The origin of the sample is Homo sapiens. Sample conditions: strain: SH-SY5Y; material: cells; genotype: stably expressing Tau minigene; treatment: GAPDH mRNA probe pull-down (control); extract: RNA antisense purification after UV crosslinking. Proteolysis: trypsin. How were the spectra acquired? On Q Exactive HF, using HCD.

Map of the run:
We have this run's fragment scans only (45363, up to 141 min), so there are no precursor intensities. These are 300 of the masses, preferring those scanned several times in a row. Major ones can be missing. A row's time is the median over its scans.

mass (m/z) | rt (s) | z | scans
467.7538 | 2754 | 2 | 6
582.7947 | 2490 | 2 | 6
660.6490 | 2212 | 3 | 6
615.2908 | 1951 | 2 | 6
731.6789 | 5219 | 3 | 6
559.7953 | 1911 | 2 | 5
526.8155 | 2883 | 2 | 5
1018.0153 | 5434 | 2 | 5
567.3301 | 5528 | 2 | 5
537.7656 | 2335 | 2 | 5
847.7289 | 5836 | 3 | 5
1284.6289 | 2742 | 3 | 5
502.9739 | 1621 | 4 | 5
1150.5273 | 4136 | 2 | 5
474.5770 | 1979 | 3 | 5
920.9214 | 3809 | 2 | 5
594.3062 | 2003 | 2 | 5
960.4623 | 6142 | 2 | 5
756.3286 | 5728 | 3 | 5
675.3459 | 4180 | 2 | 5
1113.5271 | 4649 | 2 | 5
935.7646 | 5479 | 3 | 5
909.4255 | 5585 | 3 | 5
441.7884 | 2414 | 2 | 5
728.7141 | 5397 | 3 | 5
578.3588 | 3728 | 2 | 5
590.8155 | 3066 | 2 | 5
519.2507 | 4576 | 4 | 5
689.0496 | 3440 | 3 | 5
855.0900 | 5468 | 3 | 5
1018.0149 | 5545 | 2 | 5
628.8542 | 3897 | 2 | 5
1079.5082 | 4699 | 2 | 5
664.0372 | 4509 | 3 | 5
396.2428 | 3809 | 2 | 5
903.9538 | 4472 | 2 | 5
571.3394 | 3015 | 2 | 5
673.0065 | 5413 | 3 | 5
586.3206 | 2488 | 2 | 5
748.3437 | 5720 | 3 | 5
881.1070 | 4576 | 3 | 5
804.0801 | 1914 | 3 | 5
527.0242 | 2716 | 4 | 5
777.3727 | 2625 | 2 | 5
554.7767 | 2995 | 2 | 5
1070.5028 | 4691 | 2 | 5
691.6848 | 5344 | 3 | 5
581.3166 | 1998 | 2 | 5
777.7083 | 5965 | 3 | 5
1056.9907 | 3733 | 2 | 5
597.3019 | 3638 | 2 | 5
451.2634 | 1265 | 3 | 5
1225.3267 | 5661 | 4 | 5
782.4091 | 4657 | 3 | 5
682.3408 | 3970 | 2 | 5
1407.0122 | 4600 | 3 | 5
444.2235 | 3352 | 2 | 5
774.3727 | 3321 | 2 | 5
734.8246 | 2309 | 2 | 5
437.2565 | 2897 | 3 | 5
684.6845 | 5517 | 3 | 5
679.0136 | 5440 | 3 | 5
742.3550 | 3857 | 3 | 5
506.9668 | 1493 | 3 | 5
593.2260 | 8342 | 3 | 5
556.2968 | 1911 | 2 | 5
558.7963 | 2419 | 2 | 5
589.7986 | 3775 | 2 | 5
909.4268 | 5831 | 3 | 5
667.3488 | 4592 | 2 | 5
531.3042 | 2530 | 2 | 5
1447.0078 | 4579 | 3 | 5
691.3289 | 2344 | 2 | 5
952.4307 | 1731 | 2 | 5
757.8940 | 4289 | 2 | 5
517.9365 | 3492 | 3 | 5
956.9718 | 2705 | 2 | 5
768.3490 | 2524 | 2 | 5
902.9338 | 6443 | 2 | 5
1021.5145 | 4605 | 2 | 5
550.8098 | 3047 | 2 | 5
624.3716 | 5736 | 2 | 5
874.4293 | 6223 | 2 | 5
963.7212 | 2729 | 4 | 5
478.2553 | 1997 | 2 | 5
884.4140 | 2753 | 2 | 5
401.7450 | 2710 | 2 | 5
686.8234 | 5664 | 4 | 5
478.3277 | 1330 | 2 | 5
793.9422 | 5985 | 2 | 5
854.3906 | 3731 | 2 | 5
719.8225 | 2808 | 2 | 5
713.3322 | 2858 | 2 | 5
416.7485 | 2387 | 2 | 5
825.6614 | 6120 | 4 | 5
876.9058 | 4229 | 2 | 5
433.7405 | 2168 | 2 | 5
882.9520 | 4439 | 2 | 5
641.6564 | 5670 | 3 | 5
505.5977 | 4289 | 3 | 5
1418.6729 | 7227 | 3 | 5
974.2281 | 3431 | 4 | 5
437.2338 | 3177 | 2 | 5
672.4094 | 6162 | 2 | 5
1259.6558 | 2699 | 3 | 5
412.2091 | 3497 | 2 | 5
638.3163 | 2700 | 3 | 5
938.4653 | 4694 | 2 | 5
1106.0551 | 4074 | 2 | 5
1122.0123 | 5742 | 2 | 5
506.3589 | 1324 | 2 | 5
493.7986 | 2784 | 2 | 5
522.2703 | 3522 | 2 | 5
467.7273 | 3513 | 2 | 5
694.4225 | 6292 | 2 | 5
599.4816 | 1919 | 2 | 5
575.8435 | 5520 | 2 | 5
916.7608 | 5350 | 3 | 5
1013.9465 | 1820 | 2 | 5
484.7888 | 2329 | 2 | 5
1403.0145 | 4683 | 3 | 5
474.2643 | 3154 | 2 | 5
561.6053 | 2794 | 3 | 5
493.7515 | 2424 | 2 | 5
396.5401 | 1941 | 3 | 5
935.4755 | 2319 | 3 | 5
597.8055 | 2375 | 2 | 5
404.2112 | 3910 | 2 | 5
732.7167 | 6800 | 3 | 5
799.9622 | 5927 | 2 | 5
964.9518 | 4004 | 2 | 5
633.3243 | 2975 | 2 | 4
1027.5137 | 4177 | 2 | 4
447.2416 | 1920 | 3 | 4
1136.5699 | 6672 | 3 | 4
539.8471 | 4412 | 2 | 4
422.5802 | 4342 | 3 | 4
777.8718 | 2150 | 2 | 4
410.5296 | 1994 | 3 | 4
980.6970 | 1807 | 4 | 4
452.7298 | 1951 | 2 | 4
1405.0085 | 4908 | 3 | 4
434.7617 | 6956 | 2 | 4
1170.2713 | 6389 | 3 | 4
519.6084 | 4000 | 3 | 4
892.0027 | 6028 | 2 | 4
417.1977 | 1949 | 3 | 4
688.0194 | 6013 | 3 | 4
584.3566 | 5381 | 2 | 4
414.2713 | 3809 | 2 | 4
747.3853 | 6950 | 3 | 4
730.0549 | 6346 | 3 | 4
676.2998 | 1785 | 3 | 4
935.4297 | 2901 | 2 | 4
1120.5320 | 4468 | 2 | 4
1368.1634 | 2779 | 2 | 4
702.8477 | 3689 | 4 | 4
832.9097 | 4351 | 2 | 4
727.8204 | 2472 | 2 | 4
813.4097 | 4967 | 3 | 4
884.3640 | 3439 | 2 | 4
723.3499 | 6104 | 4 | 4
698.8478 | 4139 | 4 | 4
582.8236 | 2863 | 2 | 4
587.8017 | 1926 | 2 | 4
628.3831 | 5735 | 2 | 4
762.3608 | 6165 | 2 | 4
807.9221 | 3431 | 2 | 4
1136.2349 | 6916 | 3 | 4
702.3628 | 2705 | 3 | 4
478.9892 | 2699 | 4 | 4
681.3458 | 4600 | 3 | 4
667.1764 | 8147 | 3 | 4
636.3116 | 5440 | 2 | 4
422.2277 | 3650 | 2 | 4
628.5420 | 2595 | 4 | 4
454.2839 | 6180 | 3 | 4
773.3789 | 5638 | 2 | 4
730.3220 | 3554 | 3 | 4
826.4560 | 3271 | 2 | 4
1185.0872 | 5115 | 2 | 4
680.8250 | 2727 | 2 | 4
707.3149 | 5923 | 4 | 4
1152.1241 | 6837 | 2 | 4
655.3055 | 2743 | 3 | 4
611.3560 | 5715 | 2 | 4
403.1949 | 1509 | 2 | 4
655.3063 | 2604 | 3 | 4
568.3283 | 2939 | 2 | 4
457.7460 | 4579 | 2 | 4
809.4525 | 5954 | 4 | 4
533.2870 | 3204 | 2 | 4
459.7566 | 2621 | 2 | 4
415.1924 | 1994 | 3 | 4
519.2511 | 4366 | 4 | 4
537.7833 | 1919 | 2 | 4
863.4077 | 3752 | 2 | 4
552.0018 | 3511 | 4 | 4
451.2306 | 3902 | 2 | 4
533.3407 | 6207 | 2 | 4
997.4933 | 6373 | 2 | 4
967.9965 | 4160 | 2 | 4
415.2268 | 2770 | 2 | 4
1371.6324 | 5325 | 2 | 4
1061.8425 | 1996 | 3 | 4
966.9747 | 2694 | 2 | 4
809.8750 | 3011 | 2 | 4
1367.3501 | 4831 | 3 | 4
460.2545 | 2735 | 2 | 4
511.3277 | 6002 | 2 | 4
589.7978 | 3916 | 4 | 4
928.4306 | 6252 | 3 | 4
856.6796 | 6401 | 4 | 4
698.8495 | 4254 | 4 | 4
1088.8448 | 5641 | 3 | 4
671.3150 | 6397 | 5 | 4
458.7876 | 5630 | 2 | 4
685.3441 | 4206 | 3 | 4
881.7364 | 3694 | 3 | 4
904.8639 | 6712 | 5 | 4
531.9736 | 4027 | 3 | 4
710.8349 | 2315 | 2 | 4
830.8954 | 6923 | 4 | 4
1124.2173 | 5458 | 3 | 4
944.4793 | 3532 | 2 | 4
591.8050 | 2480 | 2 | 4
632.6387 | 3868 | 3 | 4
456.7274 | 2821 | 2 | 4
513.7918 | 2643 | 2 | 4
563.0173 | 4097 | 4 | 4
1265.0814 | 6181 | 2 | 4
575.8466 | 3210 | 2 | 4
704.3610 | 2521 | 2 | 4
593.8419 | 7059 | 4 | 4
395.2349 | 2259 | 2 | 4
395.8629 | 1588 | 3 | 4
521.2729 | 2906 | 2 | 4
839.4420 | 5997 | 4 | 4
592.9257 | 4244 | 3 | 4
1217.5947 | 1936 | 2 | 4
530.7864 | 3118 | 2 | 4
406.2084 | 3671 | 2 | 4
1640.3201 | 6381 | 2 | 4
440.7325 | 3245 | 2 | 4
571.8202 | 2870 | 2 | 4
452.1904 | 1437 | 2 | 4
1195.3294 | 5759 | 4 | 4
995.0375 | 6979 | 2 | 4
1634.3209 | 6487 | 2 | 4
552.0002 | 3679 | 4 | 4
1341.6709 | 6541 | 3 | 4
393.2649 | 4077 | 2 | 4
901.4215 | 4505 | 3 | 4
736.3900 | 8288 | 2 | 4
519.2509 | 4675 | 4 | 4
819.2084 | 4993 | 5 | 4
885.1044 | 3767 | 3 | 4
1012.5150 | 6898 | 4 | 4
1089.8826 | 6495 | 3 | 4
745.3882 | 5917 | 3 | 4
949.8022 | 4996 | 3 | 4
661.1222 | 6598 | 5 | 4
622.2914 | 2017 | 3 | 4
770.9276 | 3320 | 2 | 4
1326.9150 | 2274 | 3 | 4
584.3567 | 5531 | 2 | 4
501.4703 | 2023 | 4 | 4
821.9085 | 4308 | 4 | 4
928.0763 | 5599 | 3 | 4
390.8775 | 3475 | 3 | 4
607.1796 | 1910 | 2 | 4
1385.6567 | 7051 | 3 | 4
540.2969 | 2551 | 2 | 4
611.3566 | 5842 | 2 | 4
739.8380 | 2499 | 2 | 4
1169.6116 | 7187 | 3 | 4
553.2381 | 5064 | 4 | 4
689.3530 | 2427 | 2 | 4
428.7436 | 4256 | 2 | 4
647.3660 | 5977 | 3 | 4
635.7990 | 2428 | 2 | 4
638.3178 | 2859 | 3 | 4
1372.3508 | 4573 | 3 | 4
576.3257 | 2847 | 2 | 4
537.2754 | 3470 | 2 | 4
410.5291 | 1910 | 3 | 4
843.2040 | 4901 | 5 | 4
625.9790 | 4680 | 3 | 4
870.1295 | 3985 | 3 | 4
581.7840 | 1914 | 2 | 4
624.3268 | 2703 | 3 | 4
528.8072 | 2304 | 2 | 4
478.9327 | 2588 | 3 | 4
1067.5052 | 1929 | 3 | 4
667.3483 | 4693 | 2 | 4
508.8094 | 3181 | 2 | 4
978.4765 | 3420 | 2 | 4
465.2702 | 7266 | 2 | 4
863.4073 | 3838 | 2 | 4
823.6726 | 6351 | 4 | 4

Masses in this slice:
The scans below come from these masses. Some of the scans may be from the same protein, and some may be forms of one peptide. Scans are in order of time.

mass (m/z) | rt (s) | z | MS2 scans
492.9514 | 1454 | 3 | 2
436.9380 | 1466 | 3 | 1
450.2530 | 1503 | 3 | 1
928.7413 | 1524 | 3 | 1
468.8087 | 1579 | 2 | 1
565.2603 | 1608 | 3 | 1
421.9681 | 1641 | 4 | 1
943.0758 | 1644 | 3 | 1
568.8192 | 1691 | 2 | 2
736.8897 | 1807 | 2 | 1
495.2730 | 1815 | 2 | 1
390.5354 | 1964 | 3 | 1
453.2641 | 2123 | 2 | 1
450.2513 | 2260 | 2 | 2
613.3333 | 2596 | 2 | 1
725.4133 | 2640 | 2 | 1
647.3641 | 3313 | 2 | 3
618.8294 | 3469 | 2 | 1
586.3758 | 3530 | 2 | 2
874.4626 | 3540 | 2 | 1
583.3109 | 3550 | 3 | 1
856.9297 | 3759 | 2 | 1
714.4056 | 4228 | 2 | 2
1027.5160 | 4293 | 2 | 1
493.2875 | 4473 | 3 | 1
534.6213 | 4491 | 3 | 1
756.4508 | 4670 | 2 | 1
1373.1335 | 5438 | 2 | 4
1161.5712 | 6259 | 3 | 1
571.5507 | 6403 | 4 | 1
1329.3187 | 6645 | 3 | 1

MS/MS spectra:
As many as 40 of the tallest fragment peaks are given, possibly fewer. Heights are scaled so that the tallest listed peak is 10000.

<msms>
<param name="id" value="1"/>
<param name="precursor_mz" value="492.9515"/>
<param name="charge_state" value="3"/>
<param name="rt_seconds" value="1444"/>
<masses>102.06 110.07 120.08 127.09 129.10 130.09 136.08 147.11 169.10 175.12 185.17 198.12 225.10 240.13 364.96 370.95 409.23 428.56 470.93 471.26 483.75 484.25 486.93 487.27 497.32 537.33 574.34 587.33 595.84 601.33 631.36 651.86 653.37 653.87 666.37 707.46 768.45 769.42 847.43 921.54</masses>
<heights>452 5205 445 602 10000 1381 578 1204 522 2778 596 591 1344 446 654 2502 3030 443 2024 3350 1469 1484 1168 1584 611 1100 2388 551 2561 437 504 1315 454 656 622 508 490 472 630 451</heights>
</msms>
Match: KSAPATGGVK[+43.0058]KPHR
Est. probability: 85%
Peak annotations: 175.12 (y1); 409.23 (y3); 537.33 (y4); 921.54 (y8); 595.84 (y11++); 631.36 (y12++); 769.42 (b9); 587.33 (y11-NH3++); 666.37 (y13-NH3++); 198.12 (b2-H2O); 574.34 (b12-H2O++); 487.27 (precursor-NH3+++); 169.10 (int AP); 240.13 (int APA); 110.07 (imm. H)

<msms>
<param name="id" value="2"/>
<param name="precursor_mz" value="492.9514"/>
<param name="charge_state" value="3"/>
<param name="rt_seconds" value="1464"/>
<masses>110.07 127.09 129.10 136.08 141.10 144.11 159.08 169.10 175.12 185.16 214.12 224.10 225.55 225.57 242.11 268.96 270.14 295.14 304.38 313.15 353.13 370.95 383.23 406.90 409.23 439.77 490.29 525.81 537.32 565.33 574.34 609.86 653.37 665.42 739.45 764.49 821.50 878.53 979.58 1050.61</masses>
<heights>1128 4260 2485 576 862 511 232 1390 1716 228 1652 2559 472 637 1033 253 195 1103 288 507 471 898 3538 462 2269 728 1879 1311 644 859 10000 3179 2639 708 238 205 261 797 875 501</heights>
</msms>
Same precursor as scan 1 and at about the same time. A modification may sit on another residue here, which would move the fragments between the two sites. The peaks in common include scan 1's y1, y3 and y4.
Match: K[+43.0058]SAPATGGVKKPHR
Est. probability: 50%
Other possibilities: [+43.0058]-KSAPATGGVKKPHR 35%
The site of the modification is ambiguous.
Peak annotations, taking the likeliest candidate: 175.12 (y1); 409.23 (y3); 537.32 (y4); 665.42 (y5); 764.49 (y6); 878.53 (y8); 439.77 (y8++); 979.58 (y9); 490.29 (y9++); 1050.61 (y10); 525.81 (y10++); 574.34 (y11++); 383.23 (y11+++); 609.86 (y12++); 406.90 (y12+++); 653.37 (y13++); 214.12 (b4++); 565.33 (y11-H2O++); 242.11 (b2-NH3); 313.15 (b3-NH3); 144.11 (a1); 141.10 (int AP-CO); 159.08 (int SA); 169.10 (int AP); 270.14 (int PAT); 110.07 (imm. H)

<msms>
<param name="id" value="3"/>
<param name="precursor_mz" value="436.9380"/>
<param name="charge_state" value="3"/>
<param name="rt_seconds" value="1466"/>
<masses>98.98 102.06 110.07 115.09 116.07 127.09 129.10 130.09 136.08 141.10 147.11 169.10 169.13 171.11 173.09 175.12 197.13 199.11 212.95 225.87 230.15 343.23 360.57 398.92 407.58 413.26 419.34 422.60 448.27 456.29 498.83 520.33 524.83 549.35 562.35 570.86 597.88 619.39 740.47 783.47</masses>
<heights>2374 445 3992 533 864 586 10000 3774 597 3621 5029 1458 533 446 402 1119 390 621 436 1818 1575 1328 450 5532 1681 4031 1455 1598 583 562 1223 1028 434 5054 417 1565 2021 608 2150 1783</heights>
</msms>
Match: APTKK[+43.0058]PKATPVK
Est. probability: 50%
Other possibilities: APTKKPK[+43.0058]ATPVK 30%; APTK[+43.0058]KPKATPVK 10%
The site of the modification is ambiguous.
Peak annotations, taking the likeliest candidate: 147.11 (y1); 343.23 (y3); 740.47 (y7); 456.29 (y8++); 520.33 (y9++); 570.86 (y10++); 619.39 (y11++); 413.26 (y11+++); 169.10 (b2); 129.10 (y1-H2O); 130.09 (y1-NH3); 562.35 (y10-NH3++); 141.10 (a2)

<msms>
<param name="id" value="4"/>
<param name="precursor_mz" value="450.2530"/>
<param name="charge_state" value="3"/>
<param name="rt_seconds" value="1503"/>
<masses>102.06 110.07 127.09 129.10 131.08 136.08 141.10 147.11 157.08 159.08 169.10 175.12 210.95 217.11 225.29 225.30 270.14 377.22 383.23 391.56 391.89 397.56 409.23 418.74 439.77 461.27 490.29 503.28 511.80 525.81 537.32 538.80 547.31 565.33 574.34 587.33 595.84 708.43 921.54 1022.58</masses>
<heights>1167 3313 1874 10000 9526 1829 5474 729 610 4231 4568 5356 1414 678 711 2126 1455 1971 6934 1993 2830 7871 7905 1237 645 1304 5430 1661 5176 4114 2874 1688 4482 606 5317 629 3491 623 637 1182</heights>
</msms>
Relative to scan 1, the neutral mass is about 128.10 Da lighter. Shared peaks include scan 1's y1, y3, y4, y8 and y11++.
Match: SAPATGGVK[+43.0058]KPHR
Est. probability: 85%
Peak annotations: 175.12 (y1); 409.23 (y3); 537.32 (y4); 708.43 (y5); 921.54 (y8); 461.27 (y8++); 1022.58 (y9); 511.80 (y9++); 547.31 (y10++); 595.84 (y11++); 397.56 (y11+++); 159.08 (b2); 503.28 (y9-NH3++); 538.80 (y10-NH3++); 587.33 (y11-NH3++); 131.08 (a2); 141.10 (int AP-CO); 169.10 (int AP); 270.14 (int PAT); 110.07 (imm. H)

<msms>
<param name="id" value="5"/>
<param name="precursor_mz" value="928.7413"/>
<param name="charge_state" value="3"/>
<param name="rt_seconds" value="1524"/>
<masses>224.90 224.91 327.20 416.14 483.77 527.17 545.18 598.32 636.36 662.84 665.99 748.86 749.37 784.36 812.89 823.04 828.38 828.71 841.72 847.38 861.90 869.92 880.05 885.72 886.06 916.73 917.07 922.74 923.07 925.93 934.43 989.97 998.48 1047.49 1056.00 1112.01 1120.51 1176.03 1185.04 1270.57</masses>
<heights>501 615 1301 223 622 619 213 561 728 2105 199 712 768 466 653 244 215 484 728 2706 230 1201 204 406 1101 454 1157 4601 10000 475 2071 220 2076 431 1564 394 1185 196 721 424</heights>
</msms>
Match: EDGNEEDKENQGDETQGQQPPQRR
Est. probability: 99%
Peak annotations: 327.20 (y5++); 483.77 (y8++); 598.32 (y10++); 662.84 (y11++); 748.86 (y13++); 812.89 (y14++); 869.92 (y15++); 934.43 (y16++); 998.48 (y17++); 1056.00 (y18++); 1120.51 (y19++); 1185.04 (y20++); 828.38 (y21+++); 1270.57 (y22++); 847.38 (y22+++); 885.72 (y23+++); 416.14 (b4); 545.18 (b5); 636.36 (y5-NH3); 925.93 (y16-NH3++); 989.97 (y17-NH3++); 1047.49 (y18-NH3++); 1112.01 (y19-NH3++); 1176.03 (y20-H2O++); 527.17 (b5-H2O); 922.74 (precursor-H2O+++); 923.07 (precursor-NH3+++); 749.37 (y13++ isotope); 828.71 (y21+++ isotope); 886.06 (y23+++ isotope)

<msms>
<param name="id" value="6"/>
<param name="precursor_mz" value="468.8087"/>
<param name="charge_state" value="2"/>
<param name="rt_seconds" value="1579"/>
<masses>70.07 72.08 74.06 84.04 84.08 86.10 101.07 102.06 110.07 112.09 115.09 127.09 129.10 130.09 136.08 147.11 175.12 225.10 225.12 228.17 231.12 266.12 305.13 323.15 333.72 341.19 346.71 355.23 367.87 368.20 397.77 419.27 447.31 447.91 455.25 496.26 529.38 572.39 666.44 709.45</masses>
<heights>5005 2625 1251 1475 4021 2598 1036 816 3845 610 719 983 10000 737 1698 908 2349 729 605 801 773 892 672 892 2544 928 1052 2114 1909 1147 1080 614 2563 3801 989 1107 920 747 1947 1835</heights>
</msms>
Match: VKHK[+43.0058]LLR
Est. probability: 55%
Other possibilities: VK[+43.0058]HKLLR 25%
The site of the modification is ambiguous.
Peak annotations, taking the likeliest candidate: 175.12 (y1); 572.39 (y4); 709.45 (y5); 355.23 (y5++); 419.27 (y6++); 228.17 (b2); 346.71 (y5-NH3++); 72.08 (imm. V); 84.08 (imm. K-NH3); 86.10 (imm. L/I); 110.07 (imm. H); 112.09 (imm. R-NH3)

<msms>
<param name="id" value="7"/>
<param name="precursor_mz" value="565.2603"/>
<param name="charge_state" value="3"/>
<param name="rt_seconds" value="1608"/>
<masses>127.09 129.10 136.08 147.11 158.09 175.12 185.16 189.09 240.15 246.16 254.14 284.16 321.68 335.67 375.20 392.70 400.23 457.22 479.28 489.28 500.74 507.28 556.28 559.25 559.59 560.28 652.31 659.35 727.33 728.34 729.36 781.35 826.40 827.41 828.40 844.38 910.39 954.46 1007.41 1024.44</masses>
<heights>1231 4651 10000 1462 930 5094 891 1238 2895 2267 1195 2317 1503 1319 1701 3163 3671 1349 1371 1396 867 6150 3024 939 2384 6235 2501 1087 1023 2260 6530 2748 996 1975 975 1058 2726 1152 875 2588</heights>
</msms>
Match: VRNHYNEEM[+31.9898]SNLR
Est. probability: 90%
Peak annotations: 175.12 (y1); 489.28 (y4); 652.31 (y5); 781.35 (y6); 910.39 (y7); 1024.44 (y8); 507.28 (b4); 254.14 (b4++); 335.67 (b5++); 392.70 (b6++); 457.22 (b7++); 158.09 (y1-NH3); 1007.41 (y8-NH3); 479.28 (a4); 559.59 (precursor-NH3+++); 136.08 (imm. Y)

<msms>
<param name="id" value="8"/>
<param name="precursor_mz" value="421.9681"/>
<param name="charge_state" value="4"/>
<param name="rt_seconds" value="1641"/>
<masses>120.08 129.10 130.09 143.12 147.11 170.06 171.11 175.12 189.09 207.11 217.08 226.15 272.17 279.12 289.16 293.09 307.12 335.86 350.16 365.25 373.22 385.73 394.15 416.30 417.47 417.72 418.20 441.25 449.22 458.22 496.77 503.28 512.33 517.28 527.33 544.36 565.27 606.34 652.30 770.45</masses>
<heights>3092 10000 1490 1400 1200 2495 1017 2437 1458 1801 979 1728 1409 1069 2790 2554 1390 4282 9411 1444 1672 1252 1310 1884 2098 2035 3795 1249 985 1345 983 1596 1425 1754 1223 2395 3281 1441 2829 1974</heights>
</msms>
Match: GGLRKPEASHSFENR
Est. probability: 90%
Peak annotations: 175.12 (y1); 289.16 (y2); 418.20 (y3); 565.27 (y4); 652.30 (y5); 512.33 (b5); 517.28 (b10++); 417.47 (precursor-H2O++++); 120.08 (imm. F); 417.72 (precursor-H2O++++ isotope)

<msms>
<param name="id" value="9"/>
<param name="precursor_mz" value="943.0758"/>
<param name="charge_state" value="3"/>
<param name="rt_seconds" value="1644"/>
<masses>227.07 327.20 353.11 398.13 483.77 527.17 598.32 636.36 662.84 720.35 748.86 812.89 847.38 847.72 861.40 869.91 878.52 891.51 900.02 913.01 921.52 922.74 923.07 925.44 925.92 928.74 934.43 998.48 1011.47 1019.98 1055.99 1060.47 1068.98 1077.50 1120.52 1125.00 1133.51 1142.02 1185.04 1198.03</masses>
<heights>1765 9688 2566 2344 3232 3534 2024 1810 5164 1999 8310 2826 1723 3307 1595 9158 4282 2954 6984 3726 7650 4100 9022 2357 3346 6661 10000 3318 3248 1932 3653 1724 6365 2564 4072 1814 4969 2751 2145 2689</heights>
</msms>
Against scan 5, this peptide measures about 43.00 Da heavier. The peaks in common include scan 5's y5++, y8++, y10++, y11++, y13++, y14++, y15++ and y16++. Shifted by that mass, divided by the ion's charge: scan 5's y17++ to 1019.98, y18++ to 1077.50, y19++ to 1142.02.
Match: EDGNEEDK[+43.0058]ENQGDETQGQQPPQRR
Est. probability: 85%
Peak annotations: 327.20 (y5++); 483.77 (y8++); 598.32 (y10++); 662.84 (y11++); 720.35 (y12++); 748.86 (y13++); 812.89 (y14++); 869.91 (y15++); 934.43 (y16++); 1019.98 (y17++); 1077.50 (y18++); 1142.02 (y19++); 636.36 (y5-NH3); 861.40 (y15-NH3++); 925.44 (y16-H2O++); 925.92 (y16-NH3++); 1011.47 (y17-NH3++); 1068.98 (y18-NH3++); 1133.51 (y19-NH3++); 1198.03 (y20-NH3++); 227.07 (b2-H2O); 398.13 (b4-H2O); 527.17 (b5-H2O)

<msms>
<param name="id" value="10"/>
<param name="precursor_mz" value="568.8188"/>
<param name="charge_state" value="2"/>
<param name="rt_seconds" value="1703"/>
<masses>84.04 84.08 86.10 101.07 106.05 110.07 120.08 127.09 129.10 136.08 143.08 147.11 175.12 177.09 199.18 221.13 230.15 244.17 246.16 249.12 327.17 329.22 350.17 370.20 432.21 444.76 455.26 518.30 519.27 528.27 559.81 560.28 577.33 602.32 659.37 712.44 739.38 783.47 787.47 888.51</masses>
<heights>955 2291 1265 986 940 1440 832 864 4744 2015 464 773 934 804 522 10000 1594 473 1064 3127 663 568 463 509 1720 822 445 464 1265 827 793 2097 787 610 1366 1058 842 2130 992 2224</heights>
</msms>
Match: TFTKWINAR
Est. probability: 90%
Peak annotations: 175.12 (y1); 246.16 (y2); 659.37 (y5); 787.47 (y6); 888.51 (y7); 444.76 (y7++); 518.30 (y8++); 249.12 (b2); 350.17 (b3); 221.13 (a2); 559.81 (precursor-H2O++); 230.15 (int TK); 84.08 (imm. K-NH3); 86.10 (imm. L/I); 120.08 (imm. F)

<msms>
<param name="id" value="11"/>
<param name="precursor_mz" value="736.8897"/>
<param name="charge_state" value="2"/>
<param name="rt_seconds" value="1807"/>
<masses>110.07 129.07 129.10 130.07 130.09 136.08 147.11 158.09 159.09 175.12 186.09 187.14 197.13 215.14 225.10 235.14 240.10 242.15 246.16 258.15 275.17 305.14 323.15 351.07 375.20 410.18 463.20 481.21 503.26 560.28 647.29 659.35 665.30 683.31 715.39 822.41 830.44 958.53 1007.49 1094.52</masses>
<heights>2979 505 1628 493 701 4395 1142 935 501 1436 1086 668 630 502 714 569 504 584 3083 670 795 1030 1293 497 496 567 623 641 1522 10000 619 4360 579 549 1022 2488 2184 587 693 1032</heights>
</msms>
Match: LTEQK[+43.0058]GEQQIQK
Est. probability: 35%
Peak annotations: 147.11 (y1); 275.17 (y2); 830.44 (y7); 215.14 (b2); 129.10 (y1-H2O); 130.09 (y1-NH3); 258.15 (y2-NH3); 197.13 (b2-H2O); 187.14 (a2)

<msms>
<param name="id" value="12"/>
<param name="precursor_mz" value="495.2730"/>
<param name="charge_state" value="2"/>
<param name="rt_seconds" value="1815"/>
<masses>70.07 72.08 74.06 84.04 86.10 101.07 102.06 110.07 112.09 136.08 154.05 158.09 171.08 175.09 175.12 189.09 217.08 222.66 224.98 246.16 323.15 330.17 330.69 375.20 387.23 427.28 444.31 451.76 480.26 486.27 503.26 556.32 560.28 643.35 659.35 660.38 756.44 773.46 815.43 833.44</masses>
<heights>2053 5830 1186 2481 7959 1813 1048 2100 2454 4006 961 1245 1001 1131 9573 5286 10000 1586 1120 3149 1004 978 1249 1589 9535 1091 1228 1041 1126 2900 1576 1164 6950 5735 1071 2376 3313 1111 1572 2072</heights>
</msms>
Match: SEISELRR
Est. probability: 99%
Peak annotations: 175.12 (y1); 444.31 (y3); 660.38 (y5); 330.69 (y5++); 773.46 (y6); 387.23 (y6++); 451.76 (y7++); 217.08 (b2); 330.17 (b3); 815.43 (b7); 158.09 (y1-NH3); 427.28 (y3-NH3); 556.32 (y4-NH3); 643.35 (y5-NH3); 756.44 (y6-NH3); 189.09 (a2); 486.27 (precursor-H2O++); 84.04 (imm. E-H2O); 86.10 (imm. L/I); 102.06 (imm. E); 112.09 (imm. R-NH3)

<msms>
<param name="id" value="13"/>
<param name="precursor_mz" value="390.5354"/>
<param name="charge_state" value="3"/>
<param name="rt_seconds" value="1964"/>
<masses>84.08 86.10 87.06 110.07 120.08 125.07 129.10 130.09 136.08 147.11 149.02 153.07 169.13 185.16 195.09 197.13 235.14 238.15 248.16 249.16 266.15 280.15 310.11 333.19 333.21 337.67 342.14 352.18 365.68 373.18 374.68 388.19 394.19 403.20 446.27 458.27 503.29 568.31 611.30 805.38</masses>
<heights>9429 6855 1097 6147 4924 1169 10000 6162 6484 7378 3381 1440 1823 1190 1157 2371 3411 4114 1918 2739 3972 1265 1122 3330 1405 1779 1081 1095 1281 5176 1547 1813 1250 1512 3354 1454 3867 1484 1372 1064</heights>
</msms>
Match: TITPNM[+15.9949]TFTK
Est. probability: 45%
Peak annotations: 147.11 (y1); 248.16 (y2); 129.10 (y1-H2O); 130.09 (y1-NH3); 197.13 (b2-H2O); 84.08 (imm. K-NH3); 86.10 (imm. L/I); 87.06 (imm. N); 120.08 (imm. F)

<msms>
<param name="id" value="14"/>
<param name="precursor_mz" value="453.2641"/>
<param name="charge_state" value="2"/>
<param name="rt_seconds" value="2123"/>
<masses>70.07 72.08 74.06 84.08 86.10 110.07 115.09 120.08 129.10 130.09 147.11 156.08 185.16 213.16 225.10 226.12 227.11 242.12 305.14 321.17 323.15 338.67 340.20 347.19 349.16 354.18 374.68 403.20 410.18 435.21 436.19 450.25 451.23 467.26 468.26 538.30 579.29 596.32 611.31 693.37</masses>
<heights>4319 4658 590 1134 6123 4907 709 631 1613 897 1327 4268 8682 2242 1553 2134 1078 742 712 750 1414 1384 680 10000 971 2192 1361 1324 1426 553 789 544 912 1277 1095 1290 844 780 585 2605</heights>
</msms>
Match: LVPQQLAH
Est. probability: 99%
Peak annotations: 156.08 (y1); 227.11 (y2); 340.20 (y3); 468.26 (y4); 596.32 (y5); 693.37 (y6); 347.19 (y6++); 213.16 (b2); 450.25 (y4-H2O); 451.23 (y4-NH3); 226.12 (y4-NH3++); 579.29 (y5-NH3); 338.67 (y6-NH3++); 185.16 (a2); 354.18 (int PQQ); 467.26 (int PQQL); 538.30 (int PQQLA); 70.07 (imm. P); 72.08 (imm. V); 86.10 (imm. L/I); 110.07 (imm. H)

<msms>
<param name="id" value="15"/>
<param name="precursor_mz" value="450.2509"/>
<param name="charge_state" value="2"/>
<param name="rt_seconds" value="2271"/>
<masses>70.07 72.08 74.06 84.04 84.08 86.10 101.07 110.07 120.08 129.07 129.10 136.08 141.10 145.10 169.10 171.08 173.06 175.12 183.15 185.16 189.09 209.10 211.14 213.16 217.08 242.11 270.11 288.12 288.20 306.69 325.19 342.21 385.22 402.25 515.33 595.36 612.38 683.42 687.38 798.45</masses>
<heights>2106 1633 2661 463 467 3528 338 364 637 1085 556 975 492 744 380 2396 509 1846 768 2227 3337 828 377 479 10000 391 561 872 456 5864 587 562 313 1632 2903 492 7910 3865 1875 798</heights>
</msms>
Match: TDAPLNIR
Est. probability: 99%
Peak annotations: 175.12 (y1); 288.20 (y2); 402.25 (y3); 515.33 (y4); 612.38 (y5); 306.69 (y5++); 683.42 (y6); 342.21 (y6++); 798.45 (y7); 217.08 (b2); 288.12 (b3); 385.22 (y3-NH3); 595.36 (y5-NH3); 270.11 (b3-H2O); 74.06 (a1); 189.09 (a2); 141.10 (int AP-CO); 169.10 (int AP); 183.15 (int PL-CO); 211.14 (int PL); 325.19 (int PLN); 70.07 (imm. P); 86.10 (imm. L/I)

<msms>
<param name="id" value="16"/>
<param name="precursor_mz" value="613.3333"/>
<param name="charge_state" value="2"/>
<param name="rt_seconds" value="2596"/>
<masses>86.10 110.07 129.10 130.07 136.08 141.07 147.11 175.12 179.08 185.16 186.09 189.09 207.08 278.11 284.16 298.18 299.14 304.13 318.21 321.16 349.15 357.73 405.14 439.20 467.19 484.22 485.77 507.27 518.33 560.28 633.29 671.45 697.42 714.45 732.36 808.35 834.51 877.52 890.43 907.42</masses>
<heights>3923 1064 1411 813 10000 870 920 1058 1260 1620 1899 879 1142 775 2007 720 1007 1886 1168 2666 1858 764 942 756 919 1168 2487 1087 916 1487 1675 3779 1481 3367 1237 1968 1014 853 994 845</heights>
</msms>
Match: GGAYYPVTVK[+43.0058]K
Est. probability: 90%
Peak annotations: 147.11 (y1); 318.21 (y2); 518.33 (y4); 714.45 (y6); 357.73 (y6++); 877.52 (y7); 186.09 (b3); 349.15 (b4); 129.10 (y1-H2O); 697.42 (y6-NH3); 890.43 (b9-H2O); 321.16 (a4); 298.18 (int PVT); 136.08 (imm. Y)

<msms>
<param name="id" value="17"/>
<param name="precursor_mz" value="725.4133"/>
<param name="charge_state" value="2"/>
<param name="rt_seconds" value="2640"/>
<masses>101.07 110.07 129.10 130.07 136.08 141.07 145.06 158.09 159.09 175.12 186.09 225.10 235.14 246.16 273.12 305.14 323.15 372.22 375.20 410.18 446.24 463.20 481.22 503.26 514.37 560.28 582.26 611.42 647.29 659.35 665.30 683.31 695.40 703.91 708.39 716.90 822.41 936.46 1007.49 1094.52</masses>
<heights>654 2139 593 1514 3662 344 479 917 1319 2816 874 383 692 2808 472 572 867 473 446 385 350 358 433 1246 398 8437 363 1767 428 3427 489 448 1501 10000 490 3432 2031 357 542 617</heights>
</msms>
Match: [+43.0058]-RYQKSTELLIR
Est. probability: 15%
Other possibilities: RYQK[+43.0058]STELLIR 10%
The site of the modification is ambiguous.
Peak annotations, taking the likeliest candidate: 175.12 (y1); 514.37 (y4); 936.46 (b7); 158.09 (y1-NH3); 716.90 (precursor-NH3++); 101.07 (imm. Q); 136.08 (imm. Y)

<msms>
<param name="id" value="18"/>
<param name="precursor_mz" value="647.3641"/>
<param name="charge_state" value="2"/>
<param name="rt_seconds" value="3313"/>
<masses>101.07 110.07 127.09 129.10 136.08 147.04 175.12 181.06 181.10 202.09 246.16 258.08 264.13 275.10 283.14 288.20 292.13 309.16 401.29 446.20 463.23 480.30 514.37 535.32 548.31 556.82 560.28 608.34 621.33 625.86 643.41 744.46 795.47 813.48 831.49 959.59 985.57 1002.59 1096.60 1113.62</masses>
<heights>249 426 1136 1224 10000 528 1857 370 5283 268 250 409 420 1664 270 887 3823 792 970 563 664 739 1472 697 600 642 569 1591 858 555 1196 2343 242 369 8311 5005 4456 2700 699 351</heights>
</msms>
Match: YQK[+43.0058]STELLIR
Est. probability: 90%
Peak annotations: 175.12 (y1); 288.20 (y2); 401.29 (y3); 514.37 (y4); 643.41 (y5); 744.46 (y6); 831.49 (y7); 1002.59 (y8); 292.13 (b2); 463.23 (b3); 813.48 (y7-H2O); 985.57 (y8-NH3); 1113.62 (y9-NH3); 556.82 (y9-H2O++); 275.10 (b2-NH3); 446.20 (b3-NH3); 264.13 (a2); 101.07 (imm. Q); 136.08 (imm. Y)

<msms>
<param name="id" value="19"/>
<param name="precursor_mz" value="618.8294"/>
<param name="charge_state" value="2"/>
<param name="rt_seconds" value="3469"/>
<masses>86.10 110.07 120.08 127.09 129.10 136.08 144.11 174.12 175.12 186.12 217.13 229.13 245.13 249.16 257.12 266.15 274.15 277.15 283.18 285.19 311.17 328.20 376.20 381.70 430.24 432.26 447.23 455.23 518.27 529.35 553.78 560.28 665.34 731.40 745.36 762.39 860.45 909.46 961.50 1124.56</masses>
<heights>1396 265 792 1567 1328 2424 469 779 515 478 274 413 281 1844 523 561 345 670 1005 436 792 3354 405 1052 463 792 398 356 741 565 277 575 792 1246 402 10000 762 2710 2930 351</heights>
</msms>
Match: VGK[+43.0058]FPFAANSR
Est. probability: 80%
Other possibilities: [+43.0058]-VGKFPFAANSR 10%
The site of the modification is ambiguous.
Peak annotations, taking the likeliest candidate: 175.12 (y1); 376.20 (y3); 447.23 (y4); 518.27 (y5); 665.34 (y6); 762.39 (y7); 381.70 (y7++); 909.46 (y8); 455.23 (y8++); 328.20 (b3); 745.36 (y7-NH3); 311.17 (b3-NH3); 129.10 (a2); 217.13 (int FP-CO); 229.13 (int GK[+43.0058]); 245.13 (int FP); 257.12 (int AAN); 120.08 (imm. F)

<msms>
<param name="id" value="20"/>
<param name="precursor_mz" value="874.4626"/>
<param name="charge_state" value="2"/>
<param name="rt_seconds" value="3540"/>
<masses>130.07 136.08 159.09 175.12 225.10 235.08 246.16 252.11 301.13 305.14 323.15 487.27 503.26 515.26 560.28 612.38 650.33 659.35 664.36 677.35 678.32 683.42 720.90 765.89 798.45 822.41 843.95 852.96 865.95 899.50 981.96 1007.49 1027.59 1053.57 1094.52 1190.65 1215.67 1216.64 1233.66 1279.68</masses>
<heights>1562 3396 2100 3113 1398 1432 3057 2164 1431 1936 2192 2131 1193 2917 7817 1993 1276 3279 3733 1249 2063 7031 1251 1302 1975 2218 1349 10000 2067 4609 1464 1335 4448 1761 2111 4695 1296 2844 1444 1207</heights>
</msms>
Compared with scan 15, the neutral mass is about 848.42 Da heavier. Recurring here: that scan's y1, y5, y6 and y7.
Match: [+43.0058]-YTLHYKTDAPLNIR
Est. probability: 60%
Peak annotations: 175.12 (y1); 612.38 (y5); 683.42 (y6); 798.45 (y7); 899.50 (y8); 1027.59 (y9); 1190.65 (y10); 664.36 (y11++); 720.90 (y12++); 865.95 (precursor-NH3++); 515.26 (int TLHY); 136.08 (imm. Y)

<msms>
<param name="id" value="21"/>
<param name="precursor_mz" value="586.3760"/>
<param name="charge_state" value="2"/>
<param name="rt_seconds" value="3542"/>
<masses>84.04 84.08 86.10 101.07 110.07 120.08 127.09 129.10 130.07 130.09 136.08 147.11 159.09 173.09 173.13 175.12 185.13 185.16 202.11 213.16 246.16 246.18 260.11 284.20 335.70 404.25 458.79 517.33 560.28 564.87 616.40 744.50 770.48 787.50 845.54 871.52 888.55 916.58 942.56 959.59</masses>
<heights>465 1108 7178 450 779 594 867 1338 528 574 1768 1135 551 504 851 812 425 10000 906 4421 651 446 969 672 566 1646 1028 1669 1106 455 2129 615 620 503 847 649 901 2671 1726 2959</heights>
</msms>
Match: VIATK[+43.0058]VLGTVK
Est. probability: 80%
Other possibilities: VLATK[+43.0058]VLGTVK 10%
Leucine and isoleucine cannot be told apart here.
Peak annotations, taking the likeliest candidate: 147.11 (y1); 246.18 (y2); 404.25 (y4); 517.33 (y5); 616.40 (y6); 787.50 (y7); 888.55 (y8); 959.59 (y9); 213.16 (b2); 284.20 (b3); 129.10 (y1-H2O); 130.09 (y1-NH3); 770.48 (y7-NH3); 871.52 (y8-NH3); 942.56 (y9-NH3); 185.16 (a2); 173.09 (int AT); 185.13 (int IA); 84.08 (imm. K-NH3); 86.10 (imm. L/I)

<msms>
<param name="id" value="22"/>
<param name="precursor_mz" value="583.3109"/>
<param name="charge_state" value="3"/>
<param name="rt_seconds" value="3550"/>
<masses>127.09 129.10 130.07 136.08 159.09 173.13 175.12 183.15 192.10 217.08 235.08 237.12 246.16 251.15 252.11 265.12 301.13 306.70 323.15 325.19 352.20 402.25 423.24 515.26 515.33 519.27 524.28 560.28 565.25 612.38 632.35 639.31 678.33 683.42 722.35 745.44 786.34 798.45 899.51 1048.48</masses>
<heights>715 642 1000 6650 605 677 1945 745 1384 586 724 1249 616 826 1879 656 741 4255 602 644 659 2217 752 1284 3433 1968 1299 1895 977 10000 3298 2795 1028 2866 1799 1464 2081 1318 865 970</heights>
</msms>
Match: unknown

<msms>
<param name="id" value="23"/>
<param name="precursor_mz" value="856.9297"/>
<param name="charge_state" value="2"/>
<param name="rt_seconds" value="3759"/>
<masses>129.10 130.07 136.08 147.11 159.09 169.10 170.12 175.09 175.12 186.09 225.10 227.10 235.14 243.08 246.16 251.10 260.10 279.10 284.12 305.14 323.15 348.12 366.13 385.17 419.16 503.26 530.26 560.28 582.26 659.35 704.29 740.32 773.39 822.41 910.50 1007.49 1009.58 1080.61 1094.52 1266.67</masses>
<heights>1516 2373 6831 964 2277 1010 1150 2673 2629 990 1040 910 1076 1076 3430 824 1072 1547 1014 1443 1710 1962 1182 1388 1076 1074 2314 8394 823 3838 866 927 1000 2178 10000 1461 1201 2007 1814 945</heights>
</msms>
Match: YGPEGEAVPVAIPEER
Est. probability: 90%
Peak annotations: 175.12 (y1); 530.26 (y4); 910.50 (y8); 1009.58 (y9); 1080.61 (y10); 1266.67 (y12); 704.29 (b7); 284.12 (int GPE); 136.08 (imm. Y)

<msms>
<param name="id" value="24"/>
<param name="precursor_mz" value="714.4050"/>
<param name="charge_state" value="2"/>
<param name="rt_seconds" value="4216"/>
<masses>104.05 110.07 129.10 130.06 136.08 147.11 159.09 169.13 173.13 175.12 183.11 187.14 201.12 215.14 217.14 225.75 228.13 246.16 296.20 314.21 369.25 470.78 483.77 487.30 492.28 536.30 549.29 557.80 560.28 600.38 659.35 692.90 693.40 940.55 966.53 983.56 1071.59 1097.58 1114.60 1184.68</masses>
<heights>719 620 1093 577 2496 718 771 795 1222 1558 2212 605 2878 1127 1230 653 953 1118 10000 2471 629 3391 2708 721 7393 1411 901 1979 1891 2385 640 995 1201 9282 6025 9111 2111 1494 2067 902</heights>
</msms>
Match: VTIMPK[+43.0058]DIQLAR
Est. probability: 90%
Peak annotations: 175.12 (y1); 246.16 (y2); 487.30 (y4); 600.38 (y5); 983.56 (y8); 492.28 (y8++); 1114.60 (y9); 557.80 (y9++); 201.12 (b2); 314.21 (b3); 966.53 (y8-NH3); 483.77 (y8-NH3++); 1097.58 (y9-NH3); 549.29 (y9-NH3++); 183.11 (b2-H2O); 296.20 (b3-H2O); 173.13 (a2); 187.14 (int TI-CO); 215.14 (int TI); 104.05 (imm. M)

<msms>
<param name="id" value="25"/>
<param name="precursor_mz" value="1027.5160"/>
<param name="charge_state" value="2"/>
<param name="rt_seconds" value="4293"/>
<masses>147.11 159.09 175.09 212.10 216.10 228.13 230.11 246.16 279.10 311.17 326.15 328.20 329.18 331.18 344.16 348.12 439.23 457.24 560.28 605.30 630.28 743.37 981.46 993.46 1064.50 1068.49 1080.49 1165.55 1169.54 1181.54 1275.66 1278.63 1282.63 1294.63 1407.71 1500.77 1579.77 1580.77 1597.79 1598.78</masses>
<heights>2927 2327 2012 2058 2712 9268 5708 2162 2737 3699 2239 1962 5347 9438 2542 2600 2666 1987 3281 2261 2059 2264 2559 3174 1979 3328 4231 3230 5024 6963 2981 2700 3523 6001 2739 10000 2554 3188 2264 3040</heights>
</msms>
Match: no reliable match

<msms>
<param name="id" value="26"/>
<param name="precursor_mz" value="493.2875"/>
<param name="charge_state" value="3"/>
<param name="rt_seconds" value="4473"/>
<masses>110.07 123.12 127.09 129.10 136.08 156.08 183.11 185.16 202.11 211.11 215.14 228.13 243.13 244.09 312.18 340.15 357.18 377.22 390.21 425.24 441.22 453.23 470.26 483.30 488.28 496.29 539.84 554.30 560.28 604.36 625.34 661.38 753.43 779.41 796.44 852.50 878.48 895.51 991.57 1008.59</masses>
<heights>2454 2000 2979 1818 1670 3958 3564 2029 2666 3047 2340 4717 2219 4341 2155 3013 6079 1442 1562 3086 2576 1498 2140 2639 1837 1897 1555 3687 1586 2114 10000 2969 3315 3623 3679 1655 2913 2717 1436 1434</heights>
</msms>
Match: LNELLVK[+43.0058]ALERH
Est. probability: 80%
Peak annotations: 156.08 (y1); 312.18 (y2); 441.22 (y3); 554.30 (y4); 625.34 (y5); 796.44 (y6); 895.51 (y7); 1008.59 (y8); 228.13 (b2); 357.18 (b3); 470.26 (b4); 779.41 (y6-NH3); 390.21 (y6-NH3++); 878.48 (y7-NH3); 991.57 (y8-NH3); 496.29 (y8-NH3++); 211.11 (b2-NH3); 340.15 (b3-NH3); 453.23 (b4-NH3); 215.14 (int EL-CO); 243.13 (int EL); 244.09 (int NE); 110.07 (imm. H)

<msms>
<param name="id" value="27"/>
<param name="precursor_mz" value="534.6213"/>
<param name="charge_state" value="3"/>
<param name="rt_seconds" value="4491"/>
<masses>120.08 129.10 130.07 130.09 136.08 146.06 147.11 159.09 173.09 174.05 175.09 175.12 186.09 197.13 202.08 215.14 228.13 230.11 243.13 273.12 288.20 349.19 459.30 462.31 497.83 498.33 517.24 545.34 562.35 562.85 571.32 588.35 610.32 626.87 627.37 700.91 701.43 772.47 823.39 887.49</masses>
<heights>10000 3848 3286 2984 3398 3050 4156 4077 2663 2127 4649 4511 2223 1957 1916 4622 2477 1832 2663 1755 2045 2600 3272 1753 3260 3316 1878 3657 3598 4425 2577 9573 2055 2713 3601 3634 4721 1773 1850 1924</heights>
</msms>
Match: ELISNASDALEK[+43.0058]LR
Est. probability: 90%
Peak annotations: 175.12 (y1); 288.20 (y2); 459.30 (y3); 588.35 (y4); 701.43 (y5); 772.47 (y6); 887.49 (y7); 243.13 (b2); 571.32 (y4-NH3); 610.32 (b6-H2O); 215.14 (a2); 273.12 (int SNA)

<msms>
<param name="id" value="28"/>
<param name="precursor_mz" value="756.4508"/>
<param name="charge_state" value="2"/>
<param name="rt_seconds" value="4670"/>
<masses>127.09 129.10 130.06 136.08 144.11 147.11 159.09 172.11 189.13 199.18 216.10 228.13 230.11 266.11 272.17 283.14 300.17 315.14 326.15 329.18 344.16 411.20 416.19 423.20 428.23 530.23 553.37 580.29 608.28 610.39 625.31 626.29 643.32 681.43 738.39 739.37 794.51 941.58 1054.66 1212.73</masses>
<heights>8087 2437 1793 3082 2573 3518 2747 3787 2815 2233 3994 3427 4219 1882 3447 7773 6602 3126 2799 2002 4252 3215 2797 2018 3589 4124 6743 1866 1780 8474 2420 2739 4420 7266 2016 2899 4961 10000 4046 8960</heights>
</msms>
Match: K[+43.0058]QGTIFLAGPPLVK
Est. probability: 90%
Peak annotations: 147.11 (y1); 553.37 (y5); 610.39 (y6); 681.43 (y7); 794.51 (y8); 941.58 (y9); 1054.66 (y10); 1212.73 (y12); 300.17 (b2); 129.10 (y1-H2O); 283.14 (b2-NH3); 144.11 (a1)

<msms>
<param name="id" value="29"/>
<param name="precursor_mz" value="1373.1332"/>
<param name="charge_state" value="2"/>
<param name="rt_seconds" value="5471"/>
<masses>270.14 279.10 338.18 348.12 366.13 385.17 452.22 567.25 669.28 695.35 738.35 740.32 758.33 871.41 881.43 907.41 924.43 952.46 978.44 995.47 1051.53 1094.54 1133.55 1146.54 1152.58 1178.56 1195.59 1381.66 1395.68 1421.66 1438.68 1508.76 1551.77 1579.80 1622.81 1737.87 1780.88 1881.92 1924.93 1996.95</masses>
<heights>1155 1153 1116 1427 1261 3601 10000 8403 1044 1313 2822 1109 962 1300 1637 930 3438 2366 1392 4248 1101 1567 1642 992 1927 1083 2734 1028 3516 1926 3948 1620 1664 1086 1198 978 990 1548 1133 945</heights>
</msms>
Match: no reliable match

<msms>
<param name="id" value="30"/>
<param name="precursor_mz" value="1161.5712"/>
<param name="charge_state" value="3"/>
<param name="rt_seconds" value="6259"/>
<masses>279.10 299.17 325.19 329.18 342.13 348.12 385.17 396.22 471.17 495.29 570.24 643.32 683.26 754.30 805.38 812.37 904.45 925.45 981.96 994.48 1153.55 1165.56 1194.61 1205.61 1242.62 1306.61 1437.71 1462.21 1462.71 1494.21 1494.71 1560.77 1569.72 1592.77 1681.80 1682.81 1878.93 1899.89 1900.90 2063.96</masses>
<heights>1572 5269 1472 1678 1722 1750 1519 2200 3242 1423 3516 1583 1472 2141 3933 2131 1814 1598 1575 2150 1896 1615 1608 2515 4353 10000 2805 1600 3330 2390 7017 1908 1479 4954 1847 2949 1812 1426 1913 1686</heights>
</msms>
Match: GLQPVPDEEVIELYGGTQ[+0.9840]HIPLYQM[+15.9949]SGFYGK
Est. probability: 45%
Other possibilities: GLQPVPDEEVIELYGGTQHIPLYQM[+15.9949]SGFYGK picked at isotope +1 10%
A deamidated peptide is hard to tell from a heavier isotope of the unmodified one.
Peak annotations, taking the likeliest candidate: 1306.61 (y11); 1900.90 (y17); 1153.55 (y20++); 1494.71 (y26++); 1592.77 (y28++); 299.17 (b3); 396.22 (b4); 495.29 (b5); 2063.96 (b19); 1242.62 (y11-CH4SO); 1560.77 (y28-CH4SO++); 325.19 (int QPV); 342.13 (int PDE); 471.17 (int PDEE); 570.24 (int PDEEV)

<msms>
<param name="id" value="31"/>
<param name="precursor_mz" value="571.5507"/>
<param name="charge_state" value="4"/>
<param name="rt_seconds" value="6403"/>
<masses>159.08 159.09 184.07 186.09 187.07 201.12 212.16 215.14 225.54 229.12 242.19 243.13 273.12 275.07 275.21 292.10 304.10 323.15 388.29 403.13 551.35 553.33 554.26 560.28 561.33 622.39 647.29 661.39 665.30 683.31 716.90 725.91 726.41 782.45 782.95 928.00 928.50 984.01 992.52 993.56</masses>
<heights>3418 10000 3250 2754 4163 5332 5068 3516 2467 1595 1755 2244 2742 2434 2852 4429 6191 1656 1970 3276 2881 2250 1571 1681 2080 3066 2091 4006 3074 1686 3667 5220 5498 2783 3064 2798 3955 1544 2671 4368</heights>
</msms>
Match: ADLEM[+31.9898]QIESLKEELAYLKK
Est. probability: 85%
Peak annotations: 275.21 (y2); 388.29 (y3); 551.35 (y4); 622.39 (y5); 993.56 (y8); 561.33 (y9++); 661.39 (y11++); 725.91 (y12++); 782.45 (y13++); 928.00 (y15++); 992.52 (y16++); 187.07 (b2); 716.90 (y12-H2O++); 984.01 (y16-NH3++); 159.08 (a2); 726.41 (y12++ isotope); 782.95 (y13++ isotope); 928.50 (y15++ isotope)

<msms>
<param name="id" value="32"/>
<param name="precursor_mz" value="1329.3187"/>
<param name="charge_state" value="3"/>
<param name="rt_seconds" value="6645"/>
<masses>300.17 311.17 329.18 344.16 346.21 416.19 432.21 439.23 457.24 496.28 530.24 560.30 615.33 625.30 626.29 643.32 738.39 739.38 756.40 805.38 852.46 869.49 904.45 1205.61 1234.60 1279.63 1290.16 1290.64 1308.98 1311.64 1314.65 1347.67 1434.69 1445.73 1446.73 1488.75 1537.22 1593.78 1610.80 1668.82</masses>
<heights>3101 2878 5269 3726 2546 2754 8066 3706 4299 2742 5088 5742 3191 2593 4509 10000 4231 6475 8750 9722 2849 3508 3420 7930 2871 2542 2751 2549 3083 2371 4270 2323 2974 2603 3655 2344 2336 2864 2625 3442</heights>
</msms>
Match: unknown

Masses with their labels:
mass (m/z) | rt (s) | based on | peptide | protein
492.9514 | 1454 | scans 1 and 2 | KSAPATGGVK[+43.0058]KPHR | H3C1 (or a close relative)
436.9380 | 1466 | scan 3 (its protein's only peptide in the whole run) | APTKK[+43.0058]PKATPVK (site uncertain) | H1-0 (rests on one peptide)
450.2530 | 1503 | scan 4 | SAPATGGVK[+43.0058]KPHR | H3C1 (or a close relative)
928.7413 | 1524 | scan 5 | EDGNEEDKENQGDETQGQQPPQRR | YBX1
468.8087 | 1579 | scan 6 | VKHK[+43.0058]LLR (uncertain) | SUCLG1, if the peptide is right
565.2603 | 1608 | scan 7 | VRNHYNEEM[+31.9898]SNLR | DSP
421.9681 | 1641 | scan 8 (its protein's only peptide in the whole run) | GGLRKPEASHSFENR | NDUFV3 (rests on one peptide)
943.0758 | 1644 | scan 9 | EDGNEEDK[+43.0058]ENQGDETQGQQPPQRR | YBX1
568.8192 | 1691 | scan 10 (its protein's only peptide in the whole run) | TFTKWINAR | UTRN (rests on one peptide)
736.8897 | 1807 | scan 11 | LTEQK[+43.0058]GEQQIQK (only a guess) | SUPT16H, if the peptide is right
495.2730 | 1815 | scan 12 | SEISELRR | KRT14 (or a close relative), a contaminant
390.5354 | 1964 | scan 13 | TITPNM[+15.9949]TFTK (only a guess) | HOMER2 (or a close relative), if the peptide is right
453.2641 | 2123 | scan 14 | LVPQQLAH | COX5B
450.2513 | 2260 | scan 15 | TDAPLNIR | TRAP1
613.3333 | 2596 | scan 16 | GGAYYPVTVK[+43.0058]K | MCCC2
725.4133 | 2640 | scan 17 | [+43.0058]-RYQKSTELLIR (only a guess) | H3C1 (or a close relative), if the peptide is right
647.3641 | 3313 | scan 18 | YQK[+43.0058]STELLIR | H3C1 (or a close relative)
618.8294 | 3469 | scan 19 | VGK[+43.0058]FPFAANSR (site uncertain) | DLD
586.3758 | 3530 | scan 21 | VIATK[+43.0058]VLGTVK (I or L uncertain) | YBX1 (or a close relative)
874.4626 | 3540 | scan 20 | [+43.0058]-YTLHYKTDAPLNIR (uncertain) | TRAP1, if the peptide is right
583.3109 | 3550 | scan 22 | unknown | -
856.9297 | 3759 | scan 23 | YGPEGEAVPVAIPEER | POLG
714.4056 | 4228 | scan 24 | VTIMPK[+43.0058]DIQLAR | H3C1 (or a close relative)
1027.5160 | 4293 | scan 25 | unknown | -
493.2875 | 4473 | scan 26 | LNELLVK[+43.0058]ALERH (uncertain) | TRAP1, if the peptide is right
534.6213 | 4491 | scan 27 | ELISNASDALEK[+43.0058]LR | TRAP1
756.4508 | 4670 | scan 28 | K[+43.0058]QGTIFLAGPPLVK | MCCC2
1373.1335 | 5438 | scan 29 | unknown | -
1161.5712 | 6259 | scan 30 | GLQPVPDEEVIELYGGTQ[+0.9840]HIPLYQM[+15.9949]SGFYGK (only a guess) | NT5DC2, if the peptide is right
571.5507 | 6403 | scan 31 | ADLEM[+31.9898]QIESLKEELAYLKK | KRT14 (or a close relative), a contaminant
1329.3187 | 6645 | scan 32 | unknown | -

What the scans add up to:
- Scans 1, 2, 4, 18 and 24: 4 peptides of Histone H3.1 (H3C1, P68431). These scans cover residues 28-41, 55-64 and 118-129 of its 136 residues. Each could also come from a close relative. Scan 17 may belong here too.
- Scans 5, 9 and 21: 2 peptides of Y-box-binding protein 1 (YBX1, P67809). These scans cover residues 54-64 and 257-280 of its 324 residues. 1 of the peptides could also come from a close relative.
- Scans 12 and 31: 2 peptides of Keratin, type I cytoskeletal 14 (KRT14, P02533), a common contaminant. These scans cover residues 233-251 and 329-336 of its 472 residues. 1 of the peptides could also come from a close relative.
- Scans 15 and 27: 2 peptides of Heat shock protein 75 kDa, mitochondrial (TRAP1, Q12931). These scans cover residues 115-128 and 333-340 of its 704 residues. Scans 20 and 26 may belong here too.
- Scans 16 and 28: 2 peptides of Methylcrotonoyl-CoA carboxylase beta chain, mitochondrial (MCCC2, Q9HCC0). These scans cover residues 142-152 and 235-248 of its 563 residues.